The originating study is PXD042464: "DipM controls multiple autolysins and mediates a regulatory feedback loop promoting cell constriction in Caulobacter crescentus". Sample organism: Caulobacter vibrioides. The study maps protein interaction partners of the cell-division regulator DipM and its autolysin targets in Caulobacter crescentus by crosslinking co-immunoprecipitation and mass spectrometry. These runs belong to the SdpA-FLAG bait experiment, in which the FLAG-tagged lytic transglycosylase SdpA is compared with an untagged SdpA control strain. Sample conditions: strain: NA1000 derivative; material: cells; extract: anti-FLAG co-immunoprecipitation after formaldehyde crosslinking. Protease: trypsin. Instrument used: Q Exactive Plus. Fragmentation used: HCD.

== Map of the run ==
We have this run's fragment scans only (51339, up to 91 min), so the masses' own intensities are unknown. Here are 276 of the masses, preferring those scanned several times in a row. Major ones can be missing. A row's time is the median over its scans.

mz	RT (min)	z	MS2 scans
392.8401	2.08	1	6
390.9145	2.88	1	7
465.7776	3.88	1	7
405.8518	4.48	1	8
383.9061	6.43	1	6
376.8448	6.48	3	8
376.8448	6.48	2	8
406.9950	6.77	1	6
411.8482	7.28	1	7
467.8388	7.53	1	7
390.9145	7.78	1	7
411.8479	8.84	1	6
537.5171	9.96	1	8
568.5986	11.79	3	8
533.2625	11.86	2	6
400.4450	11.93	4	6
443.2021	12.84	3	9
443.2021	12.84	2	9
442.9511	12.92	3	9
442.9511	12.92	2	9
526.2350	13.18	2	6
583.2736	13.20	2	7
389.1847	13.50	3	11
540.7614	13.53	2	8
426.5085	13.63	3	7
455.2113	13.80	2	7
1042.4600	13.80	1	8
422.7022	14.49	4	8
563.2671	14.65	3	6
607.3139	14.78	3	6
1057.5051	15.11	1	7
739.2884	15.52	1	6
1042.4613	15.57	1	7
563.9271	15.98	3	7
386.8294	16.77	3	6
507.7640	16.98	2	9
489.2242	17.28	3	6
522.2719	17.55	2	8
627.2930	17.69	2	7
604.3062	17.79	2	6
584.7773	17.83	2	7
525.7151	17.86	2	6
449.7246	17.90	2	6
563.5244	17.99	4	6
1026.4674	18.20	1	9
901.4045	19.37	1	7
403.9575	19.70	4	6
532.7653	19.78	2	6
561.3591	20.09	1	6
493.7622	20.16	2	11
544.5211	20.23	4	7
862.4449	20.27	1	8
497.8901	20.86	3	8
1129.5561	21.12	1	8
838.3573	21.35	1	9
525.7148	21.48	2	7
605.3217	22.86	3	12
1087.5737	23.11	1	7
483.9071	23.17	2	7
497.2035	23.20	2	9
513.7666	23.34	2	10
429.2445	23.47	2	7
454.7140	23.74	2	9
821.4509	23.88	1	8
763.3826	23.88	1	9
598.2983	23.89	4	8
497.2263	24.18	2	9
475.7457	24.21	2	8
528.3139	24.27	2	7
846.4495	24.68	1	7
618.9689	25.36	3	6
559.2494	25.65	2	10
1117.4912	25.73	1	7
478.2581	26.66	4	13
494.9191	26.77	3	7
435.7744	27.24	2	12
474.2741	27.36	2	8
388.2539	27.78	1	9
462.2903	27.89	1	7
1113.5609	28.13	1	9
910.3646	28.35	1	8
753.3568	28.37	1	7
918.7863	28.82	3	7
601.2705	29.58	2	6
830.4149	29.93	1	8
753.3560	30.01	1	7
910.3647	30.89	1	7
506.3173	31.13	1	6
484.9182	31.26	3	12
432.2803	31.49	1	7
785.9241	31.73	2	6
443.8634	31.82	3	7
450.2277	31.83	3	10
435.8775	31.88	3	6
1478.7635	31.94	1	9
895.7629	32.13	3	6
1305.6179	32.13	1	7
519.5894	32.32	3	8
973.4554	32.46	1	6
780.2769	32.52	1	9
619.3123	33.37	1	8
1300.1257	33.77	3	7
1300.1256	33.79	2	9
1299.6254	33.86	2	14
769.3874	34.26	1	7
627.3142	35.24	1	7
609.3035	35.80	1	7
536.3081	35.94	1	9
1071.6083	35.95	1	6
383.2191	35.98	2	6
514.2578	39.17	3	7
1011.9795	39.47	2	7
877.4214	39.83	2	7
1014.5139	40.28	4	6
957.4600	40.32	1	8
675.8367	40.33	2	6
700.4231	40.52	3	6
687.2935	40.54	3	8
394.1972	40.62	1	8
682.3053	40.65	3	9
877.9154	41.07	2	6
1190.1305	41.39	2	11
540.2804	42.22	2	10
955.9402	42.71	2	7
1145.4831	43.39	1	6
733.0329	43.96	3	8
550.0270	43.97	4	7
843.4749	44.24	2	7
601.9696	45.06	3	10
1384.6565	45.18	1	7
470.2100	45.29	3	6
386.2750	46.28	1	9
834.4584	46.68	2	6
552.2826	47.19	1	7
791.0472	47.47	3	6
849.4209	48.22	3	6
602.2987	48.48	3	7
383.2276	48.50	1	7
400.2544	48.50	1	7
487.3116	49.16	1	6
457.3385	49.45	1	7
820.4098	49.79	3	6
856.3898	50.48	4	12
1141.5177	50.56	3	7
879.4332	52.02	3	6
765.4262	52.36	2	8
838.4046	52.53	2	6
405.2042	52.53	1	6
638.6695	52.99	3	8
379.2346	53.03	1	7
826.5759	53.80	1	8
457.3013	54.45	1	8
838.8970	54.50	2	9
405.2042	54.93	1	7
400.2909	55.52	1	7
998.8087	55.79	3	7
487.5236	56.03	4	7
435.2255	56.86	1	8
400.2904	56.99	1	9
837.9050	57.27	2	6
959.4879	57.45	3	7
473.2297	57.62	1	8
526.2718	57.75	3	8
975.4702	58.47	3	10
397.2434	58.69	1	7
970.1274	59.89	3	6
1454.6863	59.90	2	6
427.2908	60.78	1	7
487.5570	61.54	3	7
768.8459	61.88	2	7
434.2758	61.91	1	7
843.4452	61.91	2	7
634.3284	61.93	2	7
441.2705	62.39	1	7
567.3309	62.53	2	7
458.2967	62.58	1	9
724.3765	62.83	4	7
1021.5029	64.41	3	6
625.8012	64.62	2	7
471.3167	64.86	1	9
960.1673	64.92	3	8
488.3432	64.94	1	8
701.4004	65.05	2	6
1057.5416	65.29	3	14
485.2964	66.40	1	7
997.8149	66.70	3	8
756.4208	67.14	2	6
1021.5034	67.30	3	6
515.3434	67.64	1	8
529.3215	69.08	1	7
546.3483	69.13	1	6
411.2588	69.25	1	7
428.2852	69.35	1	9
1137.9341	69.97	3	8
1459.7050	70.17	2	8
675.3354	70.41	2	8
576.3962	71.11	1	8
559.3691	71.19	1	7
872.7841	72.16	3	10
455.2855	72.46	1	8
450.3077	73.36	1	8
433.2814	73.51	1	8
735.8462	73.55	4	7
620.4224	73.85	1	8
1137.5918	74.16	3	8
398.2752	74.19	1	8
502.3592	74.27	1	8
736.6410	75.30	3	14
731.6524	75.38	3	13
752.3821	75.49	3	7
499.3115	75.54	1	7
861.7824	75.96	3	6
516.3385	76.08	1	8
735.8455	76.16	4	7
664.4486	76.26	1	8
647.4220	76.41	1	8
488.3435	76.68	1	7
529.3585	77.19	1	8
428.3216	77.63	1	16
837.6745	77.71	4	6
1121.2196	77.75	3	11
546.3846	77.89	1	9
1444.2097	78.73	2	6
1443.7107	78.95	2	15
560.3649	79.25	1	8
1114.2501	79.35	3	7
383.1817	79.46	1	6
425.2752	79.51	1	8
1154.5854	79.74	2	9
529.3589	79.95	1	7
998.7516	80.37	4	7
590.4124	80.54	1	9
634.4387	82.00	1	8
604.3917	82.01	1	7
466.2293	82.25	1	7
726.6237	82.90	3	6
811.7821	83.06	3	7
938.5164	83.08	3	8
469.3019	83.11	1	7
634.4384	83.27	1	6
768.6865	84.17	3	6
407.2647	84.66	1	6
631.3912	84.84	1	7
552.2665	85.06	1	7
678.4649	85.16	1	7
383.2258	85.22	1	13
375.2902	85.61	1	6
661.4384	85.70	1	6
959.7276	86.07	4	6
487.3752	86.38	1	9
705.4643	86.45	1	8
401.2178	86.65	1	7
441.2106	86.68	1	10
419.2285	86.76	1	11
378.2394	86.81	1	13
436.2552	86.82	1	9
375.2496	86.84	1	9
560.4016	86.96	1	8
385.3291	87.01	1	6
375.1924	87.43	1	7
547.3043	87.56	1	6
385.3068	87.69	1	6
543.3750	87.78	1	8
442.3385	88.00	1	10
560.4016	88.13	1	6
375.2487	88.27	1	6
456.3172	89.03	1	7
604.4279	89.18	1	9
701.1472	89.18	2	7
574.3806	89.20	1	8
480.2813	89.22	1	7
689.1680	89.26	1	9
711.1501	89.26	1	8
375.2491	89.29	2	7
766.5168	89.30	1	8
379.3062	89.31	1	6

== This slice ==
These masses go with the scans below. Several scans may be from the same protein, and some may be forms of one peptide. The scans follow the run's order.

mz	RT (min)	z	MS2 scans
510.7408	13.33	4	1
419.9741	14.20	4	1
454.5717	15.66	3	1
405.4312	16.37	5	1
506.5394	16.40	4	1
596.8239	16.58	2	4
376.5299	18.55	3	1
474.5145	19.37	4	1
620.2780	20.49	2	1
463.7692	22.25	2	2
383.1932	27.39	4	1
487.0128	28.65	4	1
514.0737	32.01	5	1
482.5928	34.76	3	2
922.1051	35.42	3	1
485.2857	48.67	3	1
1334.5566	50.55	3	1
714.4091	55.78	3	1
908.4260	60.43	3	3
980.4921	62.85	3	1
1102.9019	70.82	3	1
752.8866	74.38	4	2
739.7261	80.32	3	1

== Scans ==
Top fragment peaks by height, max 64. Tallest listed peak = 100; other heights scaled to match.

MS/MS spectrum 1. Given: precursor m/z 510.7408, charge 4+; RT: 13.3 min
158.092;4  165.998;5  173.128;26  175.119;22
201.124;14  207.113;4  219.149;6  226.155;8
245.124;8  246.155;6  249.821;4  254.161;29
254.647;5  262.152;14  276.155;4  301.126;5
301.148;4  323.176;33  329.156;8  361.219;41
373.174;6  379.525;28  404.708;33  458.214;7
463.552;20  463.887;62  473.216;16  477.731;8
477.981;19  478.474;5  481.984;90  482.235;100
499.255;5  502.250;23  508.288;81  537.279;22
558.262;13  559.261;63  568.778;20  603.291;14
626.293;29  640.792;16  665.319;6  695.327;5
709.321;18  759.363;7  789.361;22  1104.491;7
Annotated peaks: 175.119 -> y1, 262.152 -> y2, 361.219 -> y3, 508.288 -> y4, 254.647 -> y4^2, 323.176 -> y5^2, 404.708 -> y6^2, 568.778 -> y9^2, 379.525 -> y9^3, 626.293 -> y10^2, 463.552 -> y11^3, 481.984 -> y16^4, 789.361 -> b7, 559.261 -> b10^2, 373.174 -> b10^3, 158.092 -> y1-NH3, 245.124 -> y2-NH3, 254.161 -> int(PR), 329.156 -> int(DGR), 537.279 -> int(PRPGE), 482.235 -> y16^4 isotope
Peptide call: DPRPGEHDGRDYHFVSR (99%)

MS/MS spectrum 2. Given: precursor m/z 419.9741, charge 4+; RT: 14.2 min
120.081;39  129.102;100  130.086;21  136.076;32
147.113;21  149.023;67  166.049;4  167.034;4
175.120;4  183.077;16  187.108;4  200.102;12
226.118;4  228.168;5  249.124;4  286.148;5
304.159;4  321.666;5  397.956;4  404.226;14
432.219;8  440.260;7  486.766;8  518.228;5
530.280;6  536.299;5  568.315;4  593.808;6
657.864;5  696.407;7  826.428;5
Annotated peaks: 147.113 -> y1, 440.260 -> y4, 568.315 -> y5, 696.407 -> y6, 486.766 -> y8^2, 536.299 -> y9^2, 593.808 -> y10^2, 657.864 -> y11^2, 200.102 -> b2, 129.102 -> y1-H2O, 130.086 -> y1-NH3, 228.168 -> y2-H2O, 404.226 -> y7-H2O^2, 183.077 -> b2-NH3, 120.081 -> immonium F, 136.076 -> immonium Y
Peptide call: AQYKDVFEKQHGVK (99%)

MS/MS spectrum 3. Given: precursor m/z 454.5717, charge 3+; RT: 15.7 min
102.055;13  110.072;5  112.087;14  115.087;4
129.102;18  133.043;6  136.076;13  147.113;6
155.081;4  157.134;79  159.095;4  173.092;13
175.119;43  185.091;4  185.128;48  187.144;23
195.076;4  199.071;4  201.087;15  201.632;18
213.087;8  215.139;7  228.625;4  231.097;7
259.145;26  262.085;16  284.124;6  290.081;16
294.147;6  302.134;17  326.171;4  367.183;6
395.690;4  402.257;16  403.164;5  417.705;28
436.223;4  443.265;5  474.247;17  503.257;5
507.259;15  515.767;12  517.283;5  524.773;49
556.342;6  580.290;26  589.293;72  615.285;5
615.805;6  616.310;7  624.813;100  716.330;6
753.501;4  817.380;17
Annotated peaks: 175.119 -> y1, 402.257 -> y3, 201.632 -> y3^2, 517.283 -> y4, 259.145 -> y4^2, 367.183 -> y6^2, 417.705 -> y7^2, 474.247 -> y8^2, 524.773 -> y9^2, 589.293 -> y10^2, 624.813 -> y11^2, 185.128 -> b2, 615.285 -> y5-NH3, 716.330 -> y6-NH3, 817.380 -> y7-NH3, 515.767 -> y9-H2O^2, 580.290 -> y10-H2O^2, 615.805 -> y11-H2O^2, 157.134 -> a2, 173.092 -> int(AE-CO), 187.144 -> int(TL-CO), 201.087 -> int(AE), 213.087 -> int(ET-H2O), 215.139 -> int(TL), 231.097 -> int(ET), 284.124 -> int(AET-H2O), 302.134 -> int(AET), 102.055 -> immonium E, 112.087 -> immonium R-NH3, 616.310 -> y11-H2O^2 isotope
Peptide call: IAETLTTDDARR (99%)

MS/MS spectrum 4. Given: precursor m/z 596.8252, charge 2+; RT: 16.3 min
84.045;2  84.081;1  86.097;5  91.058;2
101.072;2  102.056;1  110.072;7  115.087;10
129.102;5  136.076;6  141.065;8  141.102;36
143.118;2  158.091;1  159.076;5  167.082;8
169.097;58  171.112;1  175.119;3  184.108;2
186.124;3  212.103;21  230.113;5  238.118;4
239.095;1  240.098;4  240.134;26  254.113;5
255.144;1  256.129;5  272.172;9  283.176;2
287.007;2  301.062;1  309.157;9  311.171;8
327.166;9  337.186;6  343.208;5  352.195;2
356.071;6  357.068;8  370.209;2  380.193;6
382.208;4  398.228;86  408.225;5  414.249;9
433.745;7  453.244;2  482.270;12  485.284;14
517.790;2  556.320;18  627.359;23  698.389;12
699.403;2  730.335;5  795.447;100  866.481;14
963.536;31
Annotated peaks: 175.119 -> y1, 272.172 -> y2, 343.208 -> y3, 414.249 -> y4, 485.284 -> y5, 556.320 -> y6, 627.359 -> y7, 698.389 -> y8, 795.447 -> y9, 398.228 -> y9^2, 866.481 -> y10, 433.745 -> y10^2, 963.536 -> y11, 482.270 -> y11^2, 517.790 -> y12^2, 159.076 -> b2, 230.113 -> b3, 327.166 -> b4, 158.091 -> y1-NH3, 255.144 -> y2-NH3, 141.065 -> b2-H2O, 212.103 -> b3-H2O, 309.157 -> b4-H2O, 380.193 -> b5-H2O, 141.102 -> int(AP-CO), 169.097 -> int(AP), 238.118 -> int(SAP-H2O), 240.134 -> int(APA), 256.129 -> int(SAP), 311.171 -> int(APAA), 337.186 -> int(APAP), 382.208 -> int(PAAAA), 408.225 -> int(PAPAA), 453.244 -> int(PAAAAA)
Peptide call: ASAPAPAAAAAAPR (99%)

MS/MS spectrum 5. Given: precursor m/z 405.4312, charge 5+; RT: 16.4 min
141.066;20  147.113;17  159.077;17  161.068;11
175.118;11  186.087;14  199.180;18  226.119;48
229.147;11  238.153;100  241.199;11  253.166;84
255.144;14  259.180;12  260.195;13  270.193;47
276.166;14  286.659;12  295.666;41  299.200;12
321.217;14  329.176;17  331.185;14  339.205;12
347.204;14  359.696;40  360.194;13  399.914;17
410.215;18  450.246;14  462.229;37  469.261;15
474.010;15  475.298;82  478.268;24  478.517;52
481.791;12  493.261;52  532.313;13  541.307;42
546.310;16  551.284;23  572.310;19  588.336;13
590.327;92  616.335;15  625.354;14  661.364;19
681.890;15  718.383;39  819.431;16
Annotated peaks: 147.113 -> y1, 475.298 -> y4, 238.153 -> y4^2, 590.327 -> y5, 295.666 -> y5^2, 661.364 -> y6, 331.185 -> y6^2, 718.383 -> y7, 359.696 -> y7^2, 819.431 -> y8, 410.215 -> y8^2, 481.791 -> b8^2, 681.890 -> b12^2, 229.147 -> y4-H2O^2, 572.310 -> y5-H2O, 286.659 -> y5-H2O^2, 199.180 -> a2, 141.066 -> int(TG-H2O), 159.077 -> int(TG), 226.119 -> int(PQ), 270.193 -> int(IR), 339.205 -> int(PQI)
Peptide call: LIRPEKPQIETGADATRK (90%)

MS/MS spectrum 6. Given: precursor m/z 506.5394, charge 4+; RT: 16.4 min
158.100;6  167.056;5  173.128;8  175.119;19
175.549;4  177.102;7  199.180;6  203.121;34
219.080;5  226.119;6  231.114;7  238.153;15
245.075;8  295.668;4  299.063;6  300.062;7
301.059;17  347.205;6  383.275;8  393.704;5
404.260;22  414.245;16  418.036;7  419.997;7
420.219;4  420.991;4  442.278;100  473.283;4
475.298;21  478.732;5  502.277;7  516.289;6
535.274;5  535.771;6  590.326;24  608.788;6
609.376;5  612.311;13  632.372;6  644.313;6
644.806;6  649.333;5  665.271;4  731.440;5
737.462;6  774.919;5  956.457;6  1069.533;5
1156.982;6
The same neutral mass as scan 5, in a different charge state and at about the same time. Shared peaks include that scan's y4, y4^2, y5 and y5^2.
Annotated peaks: 404.260 -> y3, 475.298 -> y4, 238.153 -> y4^2, 590.326 -> y5, 295.668 -> y5^2, 383.275 -> b3, 609.376 -> b5, 737.462 -> b6, 774.919 -> b14^2, 473.283 -> b8-NH3^2, 199.180 -> a2, 502.277 -> prec-NH3^4
Peptide call: LIRPEKPQIETGADATRK (90%)

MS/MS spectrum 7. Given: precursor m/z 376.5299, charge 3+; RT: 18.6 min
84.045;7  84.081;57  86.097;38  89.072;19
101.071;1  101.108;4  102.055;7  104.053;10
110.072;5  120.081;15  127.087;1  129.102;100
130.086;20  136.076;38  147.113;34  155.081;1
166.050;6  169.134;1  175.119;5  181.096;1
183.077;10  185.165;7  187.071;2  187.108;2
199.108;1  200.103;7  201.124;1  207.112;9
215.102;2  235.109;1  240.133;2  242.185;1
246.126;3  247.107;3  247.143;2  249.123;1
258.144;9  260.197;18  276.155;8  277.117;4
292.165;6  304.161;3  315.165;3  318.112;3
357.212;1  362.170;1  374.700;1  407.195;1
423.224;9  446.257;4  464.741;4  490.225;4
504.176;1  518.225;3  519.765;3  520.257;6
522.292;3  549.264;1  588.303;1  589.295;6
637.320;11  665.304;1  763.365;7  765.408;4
Annotated peaks: 147.113 -> y1, 276.155 -> y2, 423.224 -> y3, 522.292 -> y4, 637.320 -> y5, 765.408 -> y6, 464.741 -> y7^2, 200.103 -> b2, 129.102 -> y1-H2O, 130.086 -> y1-NH3, 258.144 -> y2-H2O, 374.700 -> y6-NH3^2, 519.765 -> y8-H2O^2, 520.257 -> y8-NH3^2, 183.077 -> b2-NH3, 362.170 -> int(DVF), 407.195 -> int(YKD), 84.045 -> immonium E-H2O, 84.081 -> immonium K-NH3, 101.071 -> immonium Q, 101.108 -> immonium K, 102.055 -> immonium E, 120.081 -> immonium F, 136.076 -> immonium Y
Peptide call: AQYKDVFEK (99%)

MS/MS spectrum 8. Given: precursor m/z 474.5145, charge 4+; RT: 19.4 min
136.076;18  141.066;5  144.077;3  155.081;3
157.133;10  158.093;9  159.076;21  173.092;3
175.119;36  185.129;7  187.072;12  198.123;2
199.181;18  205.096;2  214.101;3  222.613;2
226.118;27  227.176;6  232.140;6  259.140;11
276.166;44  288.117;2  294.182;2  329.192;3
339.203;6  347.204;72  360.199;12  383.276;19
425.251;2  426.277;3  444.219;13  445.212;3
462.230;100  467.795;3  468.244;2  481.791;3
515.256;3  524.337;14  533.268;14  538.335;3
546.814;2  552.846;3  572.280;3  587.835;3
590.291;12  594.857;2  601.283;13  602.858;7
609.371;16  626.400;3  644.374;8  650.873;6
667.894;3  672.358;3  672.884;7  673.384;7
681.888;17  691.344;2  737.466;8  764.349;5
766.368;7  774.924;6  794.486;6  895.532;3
Against scan 5, the neutral mass is about 128.09 Da lighter. The peaks in common include scan 5's b8^2 and b12^2. Shifted by that mass: scan 5's y4 to 347.204 (y3 here), y5 to 462.230 (y4 here), y6 to 533.268 (y5 here), y7 to 590.291 (y6 here).
Annotated peaks: 175.119 -> y1, 276.166 -> y2, 347.204 -> y3, 462.230 -> y4, 533.268 -> y5, 590.291 -> y6, 227.176 -> b2, 383.276 -> b3, 609.371 -> b5, 737.466 -> b6, 481.791 -> b8^2, 538.335 -> b9^2, 602.858 -> b10^2, 681.888 -> b12^2, 774.924 -> b14^2, 158.093 -> y1-NH3, 259.140 -> y2-NH3, 329.192 -> y3-H2O, 444.219 -> y4-H2O, 222.613 -> y4-H2O^2, 515.256 -> y5-H2O, 572.280 -> y6-H2O, 644.374 -> b11-H2O^2, 672.884 -> b12-H2O^2, 673.384 -> b12-NH3^2, 199.181 -> a2, 141.066 -> int(TG-H2O), 155.081 -> int(AT-H2O), 159.076 -> int(TG), 173.092 -> int(AT), 187.072 -> int(AD), 198.123 -> int(PQ-CO), 226.118 -> int(PQ), 288.117 -> int(ETG), 339.203 -> int(PQI), 468.244 -> int(PQIE)
Peptide call: LIRPEKPQIETGADATR (99%)

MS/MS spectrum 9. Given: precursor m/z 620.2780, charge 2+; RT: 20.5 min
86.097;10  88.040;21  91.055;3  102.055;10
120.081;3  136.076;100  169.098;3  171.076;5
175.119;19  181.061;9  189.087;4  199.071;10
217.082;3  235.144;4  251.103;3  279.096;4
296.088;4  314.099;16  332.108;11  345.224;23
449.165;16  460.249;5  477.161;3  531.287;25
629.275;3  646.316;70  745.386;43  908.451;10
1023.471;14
Annotated peaks: 175.119 -> y1, 345.224 -> y3, 460.249 -> y4, 531.287 -> y5, 646.316 -> y6, 745.386 -> y7, 908.451 -> y8, 1023.471 -> y9, 217.082 -> b2, 332.108 -> b3, 199.071 -> b2-H2O, 314.099 -> b3-H2O, 477.161 -> b4-H2O, 102.055 -> a1, 189.087 -> a2, 251.103 -> int(DY-CO), 279.096 -> int(DY), 88.040 -> immonium D, 136.076 -> immonium Y
Peptide call: ESDYVDADAVR (99%)

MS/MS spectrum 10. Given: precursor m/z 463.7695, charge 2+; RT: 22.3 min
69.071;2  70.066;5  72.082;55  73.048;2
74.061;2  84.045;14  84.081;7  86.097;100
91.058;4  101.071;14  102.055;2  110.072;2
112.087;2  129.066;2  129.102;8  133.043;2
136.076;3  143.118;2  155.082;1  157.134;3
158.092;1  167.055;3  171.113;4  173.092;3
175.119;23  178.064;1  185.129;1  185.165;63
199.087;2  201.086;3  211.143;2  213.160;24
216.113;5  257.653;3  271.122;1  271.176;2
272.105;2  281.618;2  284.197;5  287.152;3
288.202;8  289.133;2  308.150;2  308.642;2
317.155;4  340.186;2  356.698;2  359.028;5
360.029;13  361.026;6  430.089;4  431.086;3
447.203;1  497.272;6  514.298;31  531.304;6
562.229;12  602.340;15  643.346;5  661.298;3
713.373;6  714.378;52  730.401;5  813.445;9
Annotated peaks: 175.119 -> y1, 514.298 -> y4, 257.653 -> y4^2, 643.346 -> y5, 714.378 -> y6, 813.445 -> y7, 213.160 -> b2, 284.197 -> b3, 158.092 -> y1-NH3, 497.272 -> y4-NH3, 185.165 -> a2, 143.118 -> int(VA-CO), 171.113 -> int(VA), 173.092 -> int(AE-CO), 201.086 -> int(AE), 211.143 -> int(PL), 340.186 -> int(EPL), 70.066 -> immonium P, 72.082 -> immonium V, 84.045 -> immonium E-H2O, 86.097 -> immonium L/I, 102.055 -> immonium E, 112.087 -> immonium R-NH3
Peptide call: IVAEPLER (95%)

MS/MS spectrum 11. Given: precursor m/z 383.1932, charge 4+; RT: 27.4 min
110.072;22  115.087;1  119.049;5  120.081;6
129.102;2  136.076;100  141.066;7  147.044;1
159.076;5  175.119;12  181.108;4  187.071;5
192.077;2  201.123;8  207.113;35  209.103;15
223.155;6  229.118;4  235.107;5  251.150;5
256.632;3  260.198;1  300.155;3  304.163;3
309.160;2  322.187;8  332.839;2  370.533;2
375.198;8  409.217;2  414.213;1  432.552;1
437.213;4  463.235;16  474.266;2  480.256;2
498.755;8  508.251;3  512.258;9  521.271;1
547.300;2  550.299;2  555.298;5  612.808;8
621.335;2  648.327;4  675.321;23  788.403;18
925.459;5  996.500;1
Annotated peaks: 175.119 -> y1, 304.163 -> y2, 375.198 -> y3, 512.258 -> y4, 256.632 -> y4^2, 675.321 -> y5, 788.403 -> y6, 925.459 -> y7, 463.235 -> y7^2, 309.160 -> y7^3, 996.500 -> y8, 498.755 -> y8^2, 332.839 -> y8^3, 555.298 -> y9^2, 370.533 -> y9^3, 612.808 -> y10^2, 648.327 -> y11^2, 432.552 -> y11^3, 235.107 -> b2, 207.113 -> a2, 159.076 -> int(AD-CO), 181.108 -> int(AH-CO), 187.071 -> int(AD), 201.123 -> int(DL-CO), 209.103 -> int(AH), 223.155 -> int(HI-CO), 229.118 -> int(DL), 251.150 -> int(HI), 300.155 -> int(ADL), 322.187 -> int(LAH), 414.213 -> int(HIY), 437.213 -> int(DLAH), 110.072 -> immonium H, 136.076 -> immonium Y
Peptide call: AYADLAHIYHAER (99%)

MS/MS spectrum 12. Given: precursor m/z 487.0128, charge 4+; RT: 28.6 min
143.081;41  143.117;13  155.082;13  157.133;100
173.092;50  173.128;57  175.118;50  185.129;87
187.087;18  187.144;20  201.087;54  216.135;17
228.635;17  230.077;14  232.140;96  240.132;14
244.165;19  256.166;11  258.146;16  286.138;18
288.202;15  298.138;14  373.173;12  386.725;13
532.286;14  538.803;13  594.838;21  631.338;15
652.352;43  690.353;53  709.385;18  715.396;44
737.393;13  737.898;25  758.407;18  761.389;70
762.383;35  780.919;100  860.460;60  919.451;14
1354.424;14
Annotated peaks: 175.118 -> y1, 232.140 -> y2, 532.286 -> y5, 690.353 -> y7, 761.389 -> y8, 860.460 -> y9, 594.838 -> y12^2, 652.352 -> y13^2, 737.393 -> y15^2, 780.919 -> y16^2, 185.129 -> b2, 256.166 -> b3, 157.133 -> a2, 143.081 -> int(AA), 173.092 -> int(AE-CO), 201.087 -> int(AE), 216.135 -> int(SK), 258.146 -> int(SGL), 286.138 -> int(GLD), 373.173 -> int(SGLD)
Peptide call: IAAESGLDLSKVAGTGKDGR (99%)

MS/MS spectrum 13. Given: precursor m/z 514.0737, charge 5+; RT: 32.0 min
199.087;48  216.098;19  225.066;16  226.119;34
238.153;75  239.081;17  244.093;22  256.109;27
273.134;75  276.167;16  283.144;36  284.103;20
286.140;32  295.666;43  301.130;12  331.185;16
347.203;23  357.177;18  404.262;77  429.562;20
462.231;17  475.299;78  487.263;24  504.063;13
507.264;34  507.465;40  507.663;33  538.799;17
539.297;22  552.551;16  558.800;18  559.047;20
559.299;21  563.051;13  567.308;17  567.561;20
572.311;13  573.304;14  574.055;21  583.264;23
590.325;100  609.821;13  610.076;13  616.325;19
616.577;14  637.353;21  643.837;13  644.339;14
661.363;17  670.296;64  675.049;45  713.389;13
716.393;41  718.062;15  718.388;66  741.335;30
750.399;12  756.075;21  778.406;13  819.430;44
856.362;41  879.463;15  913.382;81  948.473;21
Compared with scan 6, this peptide measures about 543.20 Da heavier. Recurring here: that scan's y3, y4, y4^2, y5 and y5^2.
Annotated peaks: 404.262 -> y3, 475.299 -> y4, 238.153 -> y4^2, 590.325 -> y5, 295.666 -> y5^2, 661.363 -> y6, 331.185 -> y6^2, 718.388 -> y7, 819.430 -> y8, 948.473 -> y9, 643.837 -> y12^2, 429.562 -> y12^3, 637.353 -> y17^3, 675.049 -> y18^3, 718.062 -> y19^3, 756.075 -> y20^3, 301.130 -> b2, 572.311 -> y5-H2O, 573.304 -> y5-NH3, 644.339 -> y6-NH3, 284.103 -> b2-NH3, 273.134 -> a2, 216.098 -> int(NE-CO), 226.119 -> int(PQ), 244.093 -> int(NE)
Peptide call: NWNELIRPEKPQIETGADATRK (99%)
Likely also present: LGDASYNMR, 2+, precursor 513.74. Ions: 286.140 -> b3, 357.177 -> b4, 583.264 -> y4, 670.296 -> y5, 741.335 -> y6, 856.362 -> y7, 913.382 -> y8

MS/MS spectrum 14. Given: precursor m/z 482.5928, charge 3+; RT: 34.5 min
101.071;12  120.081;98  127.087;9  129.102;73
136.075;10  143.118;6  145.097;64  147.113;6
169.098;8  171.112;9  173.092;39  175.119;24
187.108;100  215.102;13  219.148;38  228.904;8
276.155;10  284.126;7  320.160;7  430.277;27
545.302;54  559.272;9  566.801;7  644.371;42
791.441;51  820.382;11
Annotated peaks: 147.113 -> y1, 276.155 -> y2, 559.272 -> y5, 820.382 -> y7, 566.801 -> y10^2, 215.102 -> b2, 129.102 -> y1-H2O, 187.108 -> a2, 284.126 -> int(PAD), 120.081 -> immonium F
Peptide call: DVVAIKFNPADEK (99%)
Likely also present: TAFVDLAAR, 2+, precursor 482.27. Ions: 173.092 -> b2, 175.119 -> y1, 320.160 -> b3, 430.277 -> y4, 545.302 -> y5, 644.371 -> y6, 791.441 -> y7

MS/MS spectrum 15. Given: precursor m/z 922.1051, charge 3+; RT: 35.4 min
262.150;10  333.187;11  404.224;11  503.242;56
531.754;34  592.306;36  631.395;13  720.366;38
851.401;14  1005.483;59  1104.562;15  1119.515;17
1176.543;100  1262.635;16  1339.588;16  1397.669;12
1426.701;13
Annotated peaks: 262.150 -> y2, 333.187 -> y3, 404.224 -> y4, 592.306 -> y6, 720.366 -> y7, 851.401 -> y8, 1005.483 -> y10, 503.242 -> y10^2, 531.754 -> y11^2, 1119.515 -> y12, 1176.543 -> y13, 1339.588 -> y14, 631.395 -> b6, 1104.562 -> b11, 1262.635 -> b13
Peptide call: LPIAHVDAASETGYYGGGPGMQSTAASR (99%)

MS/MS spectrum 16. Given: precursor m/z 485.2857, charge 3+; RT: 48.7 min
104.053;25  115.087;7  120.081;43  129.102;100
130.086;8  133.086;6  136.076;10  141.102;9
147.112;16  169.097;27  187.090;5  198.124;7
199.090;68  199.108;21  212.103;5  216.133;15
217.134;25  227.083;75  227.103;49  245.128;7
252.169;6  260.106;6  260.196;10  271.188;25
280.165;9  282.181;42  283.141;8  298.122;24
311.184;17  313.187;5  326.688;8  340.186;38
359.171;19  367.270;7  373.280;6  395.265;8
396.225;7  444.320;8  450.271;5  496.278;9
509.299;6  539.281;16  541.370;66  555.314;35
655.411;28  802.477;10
Annotated peaks: 147.112 -> y1, 260.196 -> y2, 373.280 -> y3, 444.320 -> y4, 541.370 -> y5, 271.188 -> y5^2, 655.411 -> y6, 802.477 -> y7, 450.271 -> y8^2, 216.133 -> b2, 313.187 -> b3, 555.314 -> b5, 326.688 -> b6^2, 129.102 -> y1-H2O, 130.086 -> y1-NH3, 198.124 -> b2-H2O, 199.108 -> b2-NH3, 282.181 -> int(PAL), 283.141 -> int(NPA), 340.186 -> int(PEL), 359.171 -> int(PFN), 395.265 -> int(PALL), 396.225 -> int(NPAL), 120.081 -> immonium F
Peptide call: SKPELPFNPALLK (99%)

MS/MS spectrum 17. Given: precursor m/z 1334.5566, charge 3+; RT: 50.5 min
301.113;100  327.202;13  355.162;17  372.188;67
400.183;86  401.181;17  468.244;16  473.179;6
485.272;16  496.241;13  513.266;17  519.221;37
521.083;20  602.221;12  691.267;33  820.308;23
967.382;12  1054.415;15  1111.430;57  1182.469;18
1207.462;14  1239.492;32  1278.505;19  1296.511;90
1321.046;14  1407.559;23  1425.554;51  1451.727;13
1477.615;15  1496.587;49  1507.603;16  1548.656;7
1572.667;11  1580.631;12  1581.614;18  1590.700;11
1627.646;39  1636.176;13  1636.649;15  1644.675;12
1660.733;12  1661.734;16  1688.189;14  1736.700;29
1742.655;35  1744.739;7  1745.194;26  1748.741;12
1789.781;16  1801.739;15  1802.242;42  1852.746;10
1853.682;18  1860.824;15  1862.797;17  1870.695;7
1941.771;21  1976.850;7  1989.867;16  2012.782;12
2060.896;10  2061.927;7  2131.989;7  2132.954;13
Annotated peaks: 519.221 -> y4, 691.267 -> y6, 820.308 -> y7, 967.382 -> y8, 1054.415 -> y9, 1111.430 -> y10, 1182.469 -> y11, 1239.492 -> y12, 1296.511 -> y13, 1425.554 -> y14, 1496.587 -> y15, 1627.646 -> y16, 1742.655 -> y17, 1870.695 -> y18, 1941.771 -> y19, 2012.782 -> y20, 1580.631 -> y30^2, 1644.675 -> y31^2, 1688.189 -> y32^2, 1745.194 -> y33^2, 1801.739 -> y34^2, 301.113 -> b3, 400.183 -> b4, 513.266 -> b5, 1660.733 -> b15, 1789.781 -> b16, 1860.824 -> b17, 1989.867 -> b18, 2060.896 -> b19, 2131.989 -> b20, 1278.505 -> y13-H2O, 1407.559 -> y14-H2O, 1853.682 -> y18-NH3, 1636.176 -> y31-NH3^2, 1736.700 -> y33-NH3^2, 496.241 -> b5-NH3, 1572.667 -> b14-NH3, 1802.242 -> b35-NH3^2, 372.188 -> a4, 485.272 -> a5, 327.202 -> int(NVI), 473.179 -> int(GDHY), 1661.734 -> b15 isotope
Peptide call: GENVINSQFEEDRAAEAEAAQDMAEGGAGSFEGDHYEA (99%)

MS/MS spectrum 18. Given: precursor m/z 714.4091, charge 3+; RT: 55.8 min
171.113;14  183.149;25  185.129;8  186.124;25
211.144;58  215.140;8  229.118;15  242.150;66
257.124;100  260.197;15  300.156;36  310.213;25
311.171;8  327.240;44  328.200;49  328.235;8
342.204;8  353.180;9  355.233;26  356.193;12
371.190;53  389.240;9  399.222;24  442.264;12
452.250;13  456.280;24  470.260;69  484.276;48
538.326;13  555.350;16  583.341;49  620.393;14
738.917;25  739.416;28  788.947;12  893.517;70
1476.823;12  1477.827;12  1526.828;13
Annotated peaks: 260.197 -> y2, 389.240 -> y3, 1476.823 -> y13, 738.917 -> y13^2, 893.517 -> y16^2, 257.124 -> b3, 356.193 -> b4, 328.200 -> a4, 310.213 -> int(VPL), 311.171 -> int(NVP), 739.416 -> y13^2 isotope, 1477.827 -> y13 isotope
Peptide call: AANVPLVPGRPPPPELFELK (90%)

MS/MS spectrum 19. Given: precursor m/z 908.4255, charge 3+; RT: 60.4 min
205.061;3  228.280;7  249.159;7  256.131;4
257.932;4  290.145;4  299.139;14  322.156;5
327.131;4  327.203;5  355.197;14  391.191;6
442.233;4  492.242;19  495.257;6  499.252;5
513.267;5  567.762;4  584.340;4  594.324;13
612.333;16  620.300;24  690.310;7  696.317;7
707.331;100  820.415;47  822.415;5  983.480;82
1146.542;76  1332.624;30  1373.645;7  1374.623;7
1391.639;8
Annotated peaks: 290.145 -> y2, 391.191 -> y3, 492.242 -> y4, 620.300 -> y5, 707.331 -> y6, 820.415 -> y7, 983.480 -> y8, 1146.542 -> y9, 1332.624 -> y10, 355.197 -> b4, 442.233 -> b5, 513.267 -> b6, 612.333 -> b7, 1391.639 -> b14, 690.310 -> y6-NH3, 495.257 -> b6-H2O, 594.324 -> b7-H2O, 1373.645 -> b14-H2O, 1374.623 -> b14-NH3, 327.203 -> a4, 584.340 -> a7, 256.131 -> int(PSA), 299.139 -> int(YY-CO), 327.131 -> int(YY)
Peptide call: LGSPSAVSTFDNNTWYYISQTTDR (99%)

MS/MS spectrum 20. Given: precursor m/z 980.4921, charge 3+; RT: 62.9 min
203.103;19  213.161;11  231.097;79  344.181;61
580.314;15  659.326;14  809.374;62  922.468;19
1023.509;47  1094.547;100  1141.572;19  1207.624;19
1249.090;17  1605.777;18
Annotated peaks: 580.314 -> y4, 809.374 -> y6, 922.468 -> y7, 1023.509 -> y8, 1094.547 -> y9, 1207.624 -> y10, 1249.090 -> y21^2, 231.097 -> b2, 344.181 -> b3, 659.326 -> b6, 1605.777 -> y14-NH3, 203.103 -> a2, 213.161 -> int(IV)
Peptide call: TEIVTDPYRELSAEQIATLNDYLER (90%)

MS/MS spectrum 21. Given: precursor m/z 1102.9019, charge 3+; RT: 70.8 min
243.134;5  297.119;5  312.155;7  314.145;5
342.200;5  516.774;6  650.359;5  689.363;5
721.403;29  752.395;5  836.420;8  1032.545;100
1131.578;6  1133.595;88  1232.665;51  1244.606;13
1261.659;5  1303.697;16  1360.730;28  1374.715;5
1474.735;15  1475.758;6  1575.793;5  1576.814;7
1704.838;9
Annotated peaks: 650.359 -> y6, 721.403 -> y7, 836.420 -> y8, 1032.545 -> y10, 516.774 -> y10^2, 1133.595 -> y11, 1232.665 -> y12, 1303.697 -> y13, 1360.730 -> y14, 1575.793 -> y16, 1704.838 -> y17, 314.145 -> b3, 1261.659 -> b11, 1374.715 -> b12, 752.395 -> b13^2, 297.119 -> b3-NH3, 1244.606 -> b11-NH3, 243.134 -> int(LE), 312.155 -> int(PVD), 342.200 -> int(LEV)
Peptide call: QGQSLDYDKLILEVETNGAVTPVDAVAYAAR (90%)

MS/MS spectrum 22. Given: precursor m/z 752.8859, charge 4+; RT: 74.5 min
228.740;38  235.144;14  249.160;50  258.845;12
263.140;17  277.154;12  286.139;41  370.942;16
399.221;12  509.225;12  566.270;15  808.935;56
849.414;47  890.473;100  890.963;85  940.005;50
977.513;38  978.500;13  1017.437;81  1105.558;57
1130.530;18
Annotated peaks: 849.414 -> y7, 977.513 -> y8, 1105.558 -> y9, 808.935 -> y14^2, 890.473 -> y15^2, 940.005 -> y16^2, 1017.437 -> b9, 509.225 -> b9^2, 1130.530 -> b10, 235.144 -> int(VY-CO), 249.160 -> int(YI-CO), 263.140 -> int(VY), 277.154 -> int(YI), 286.139 -> int(IGD), 399.221 -> int(IGDL)
Peptide call: SANC(+57.02)LKNDNIVYIGDLIQKTEAEMLR (90%)

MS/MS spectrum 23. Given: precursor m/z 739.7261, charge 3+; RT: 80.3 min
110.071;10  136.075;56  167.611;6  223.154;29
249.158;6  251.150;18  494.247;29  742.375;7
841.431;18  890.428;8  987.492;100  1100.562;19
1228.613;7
Annotated peaks: 890.428 -> y8, 987.492 -> y9, 494.247 -> y9^2, 1100.562 -> y10, 742.375 -> b8, 841.431 -> b9, 136.075 -> immonium Y
Peptide call: QAGADSVLVYILPPSLAEMSR (90%)

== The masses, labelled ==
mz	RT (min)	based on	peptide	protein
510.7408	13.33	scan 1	DPRPGEHDGRDYHFVSR	gmk
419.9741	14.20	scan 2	AQYKDVFEKQHGVK	sucB
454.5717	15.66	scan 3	IAETLTTDDARR	tsaD
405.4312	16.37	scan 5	LIRPEKPQIETGADATRK	rpoA
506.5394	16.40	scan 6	LIRPEKPQIETGADATRK	rpoA
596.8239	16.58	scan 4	ASAPAPAAAAAAPR	sucB
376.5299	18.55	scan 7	AQYKDVFEK	sucB
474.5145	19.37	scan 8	LIRPEKPQIETGADATR	rpoA
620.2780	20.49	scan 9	ESDYVDADAVR	CC_0001
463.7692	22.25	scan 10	IVAEPLER	rpoA
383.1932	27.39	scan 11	AYADLAHIYHAER	gmk
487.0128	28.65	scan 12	IAAESGLDLSKVAGTGKDGR	sucB
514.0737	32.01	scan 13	NWNELIRPEKPQIETGADATRK	rpoA
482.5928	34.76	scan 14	DVVAIKFNPADEK	bamE
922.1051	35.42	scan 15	LPIAHVDAASETGYYGGGPGMQSTAASR	uvrD
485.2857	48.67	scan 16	SKPELPFNPALLK	rpoA
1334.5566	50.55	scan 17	GENVINSQFEEDRAAEAEAAQDMAEGGAGSFEGDHYEA	rplI
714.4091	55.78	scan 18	AANVPLVPGRPPPPELFELK	CC_0001
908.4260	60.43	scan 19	LGSPSAVSTFDNNTWYYISQTTDR	bamE
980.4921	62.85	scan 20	TEIVTDPYRELSAEQIATLNDYLER	prmC
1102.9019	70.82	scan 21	QGQSLDYDKLILEVETNGAVTPVDAVAYAAR	rpoA
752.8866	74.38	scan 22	SANC(+57.02)LKNDNIVYIGDLIQKTEAEMLR	rpoA
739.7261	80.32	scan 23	QAGADSVLVYILPPSLAEMSR	gmk

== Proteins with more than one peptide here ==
- Scans 1, 11 and 23: 3 peptides of Guanylate kinase (gmk, Q9A7N9). These scans cover residues 47-63, 118-138 and 180-192 of its 213 residues.
- Scans 2, 4, 7 and 12: 4 peptides of Dihydrolipoyllysine-residue succinyltransferase component of 2-oxoglutarate dehydrogenase complex (sucB, A0A0H3C529). These scans cover residues 121-140, 154-167 and 215-228 of its 402 residues.
- Scans 5, 6, 8, 10, 13, 16, 21 and 22: 7 peptides of DNA-directed RNA polymerase subunit alpha (rpoA, B8H4F8). These scans cover residues 5-26, 29-36, 191-221, 244-256 and 267-292 of its 338 residues.
- Scans 9 and 18: 2 peptides of Putative pyruvate, phosphate dikinase regulatory protein (CC_0001, Q9AC59). These scans cover residues 209-228 and 258-268 of its 315 residues.
- Scans 14 and 19: 2 peptides of Beta-barrel assembly machine (BAM) protein BamE (bamE, A0A0H3C826). These scans cover residues 54-77 and 89-101 of its 160 residues.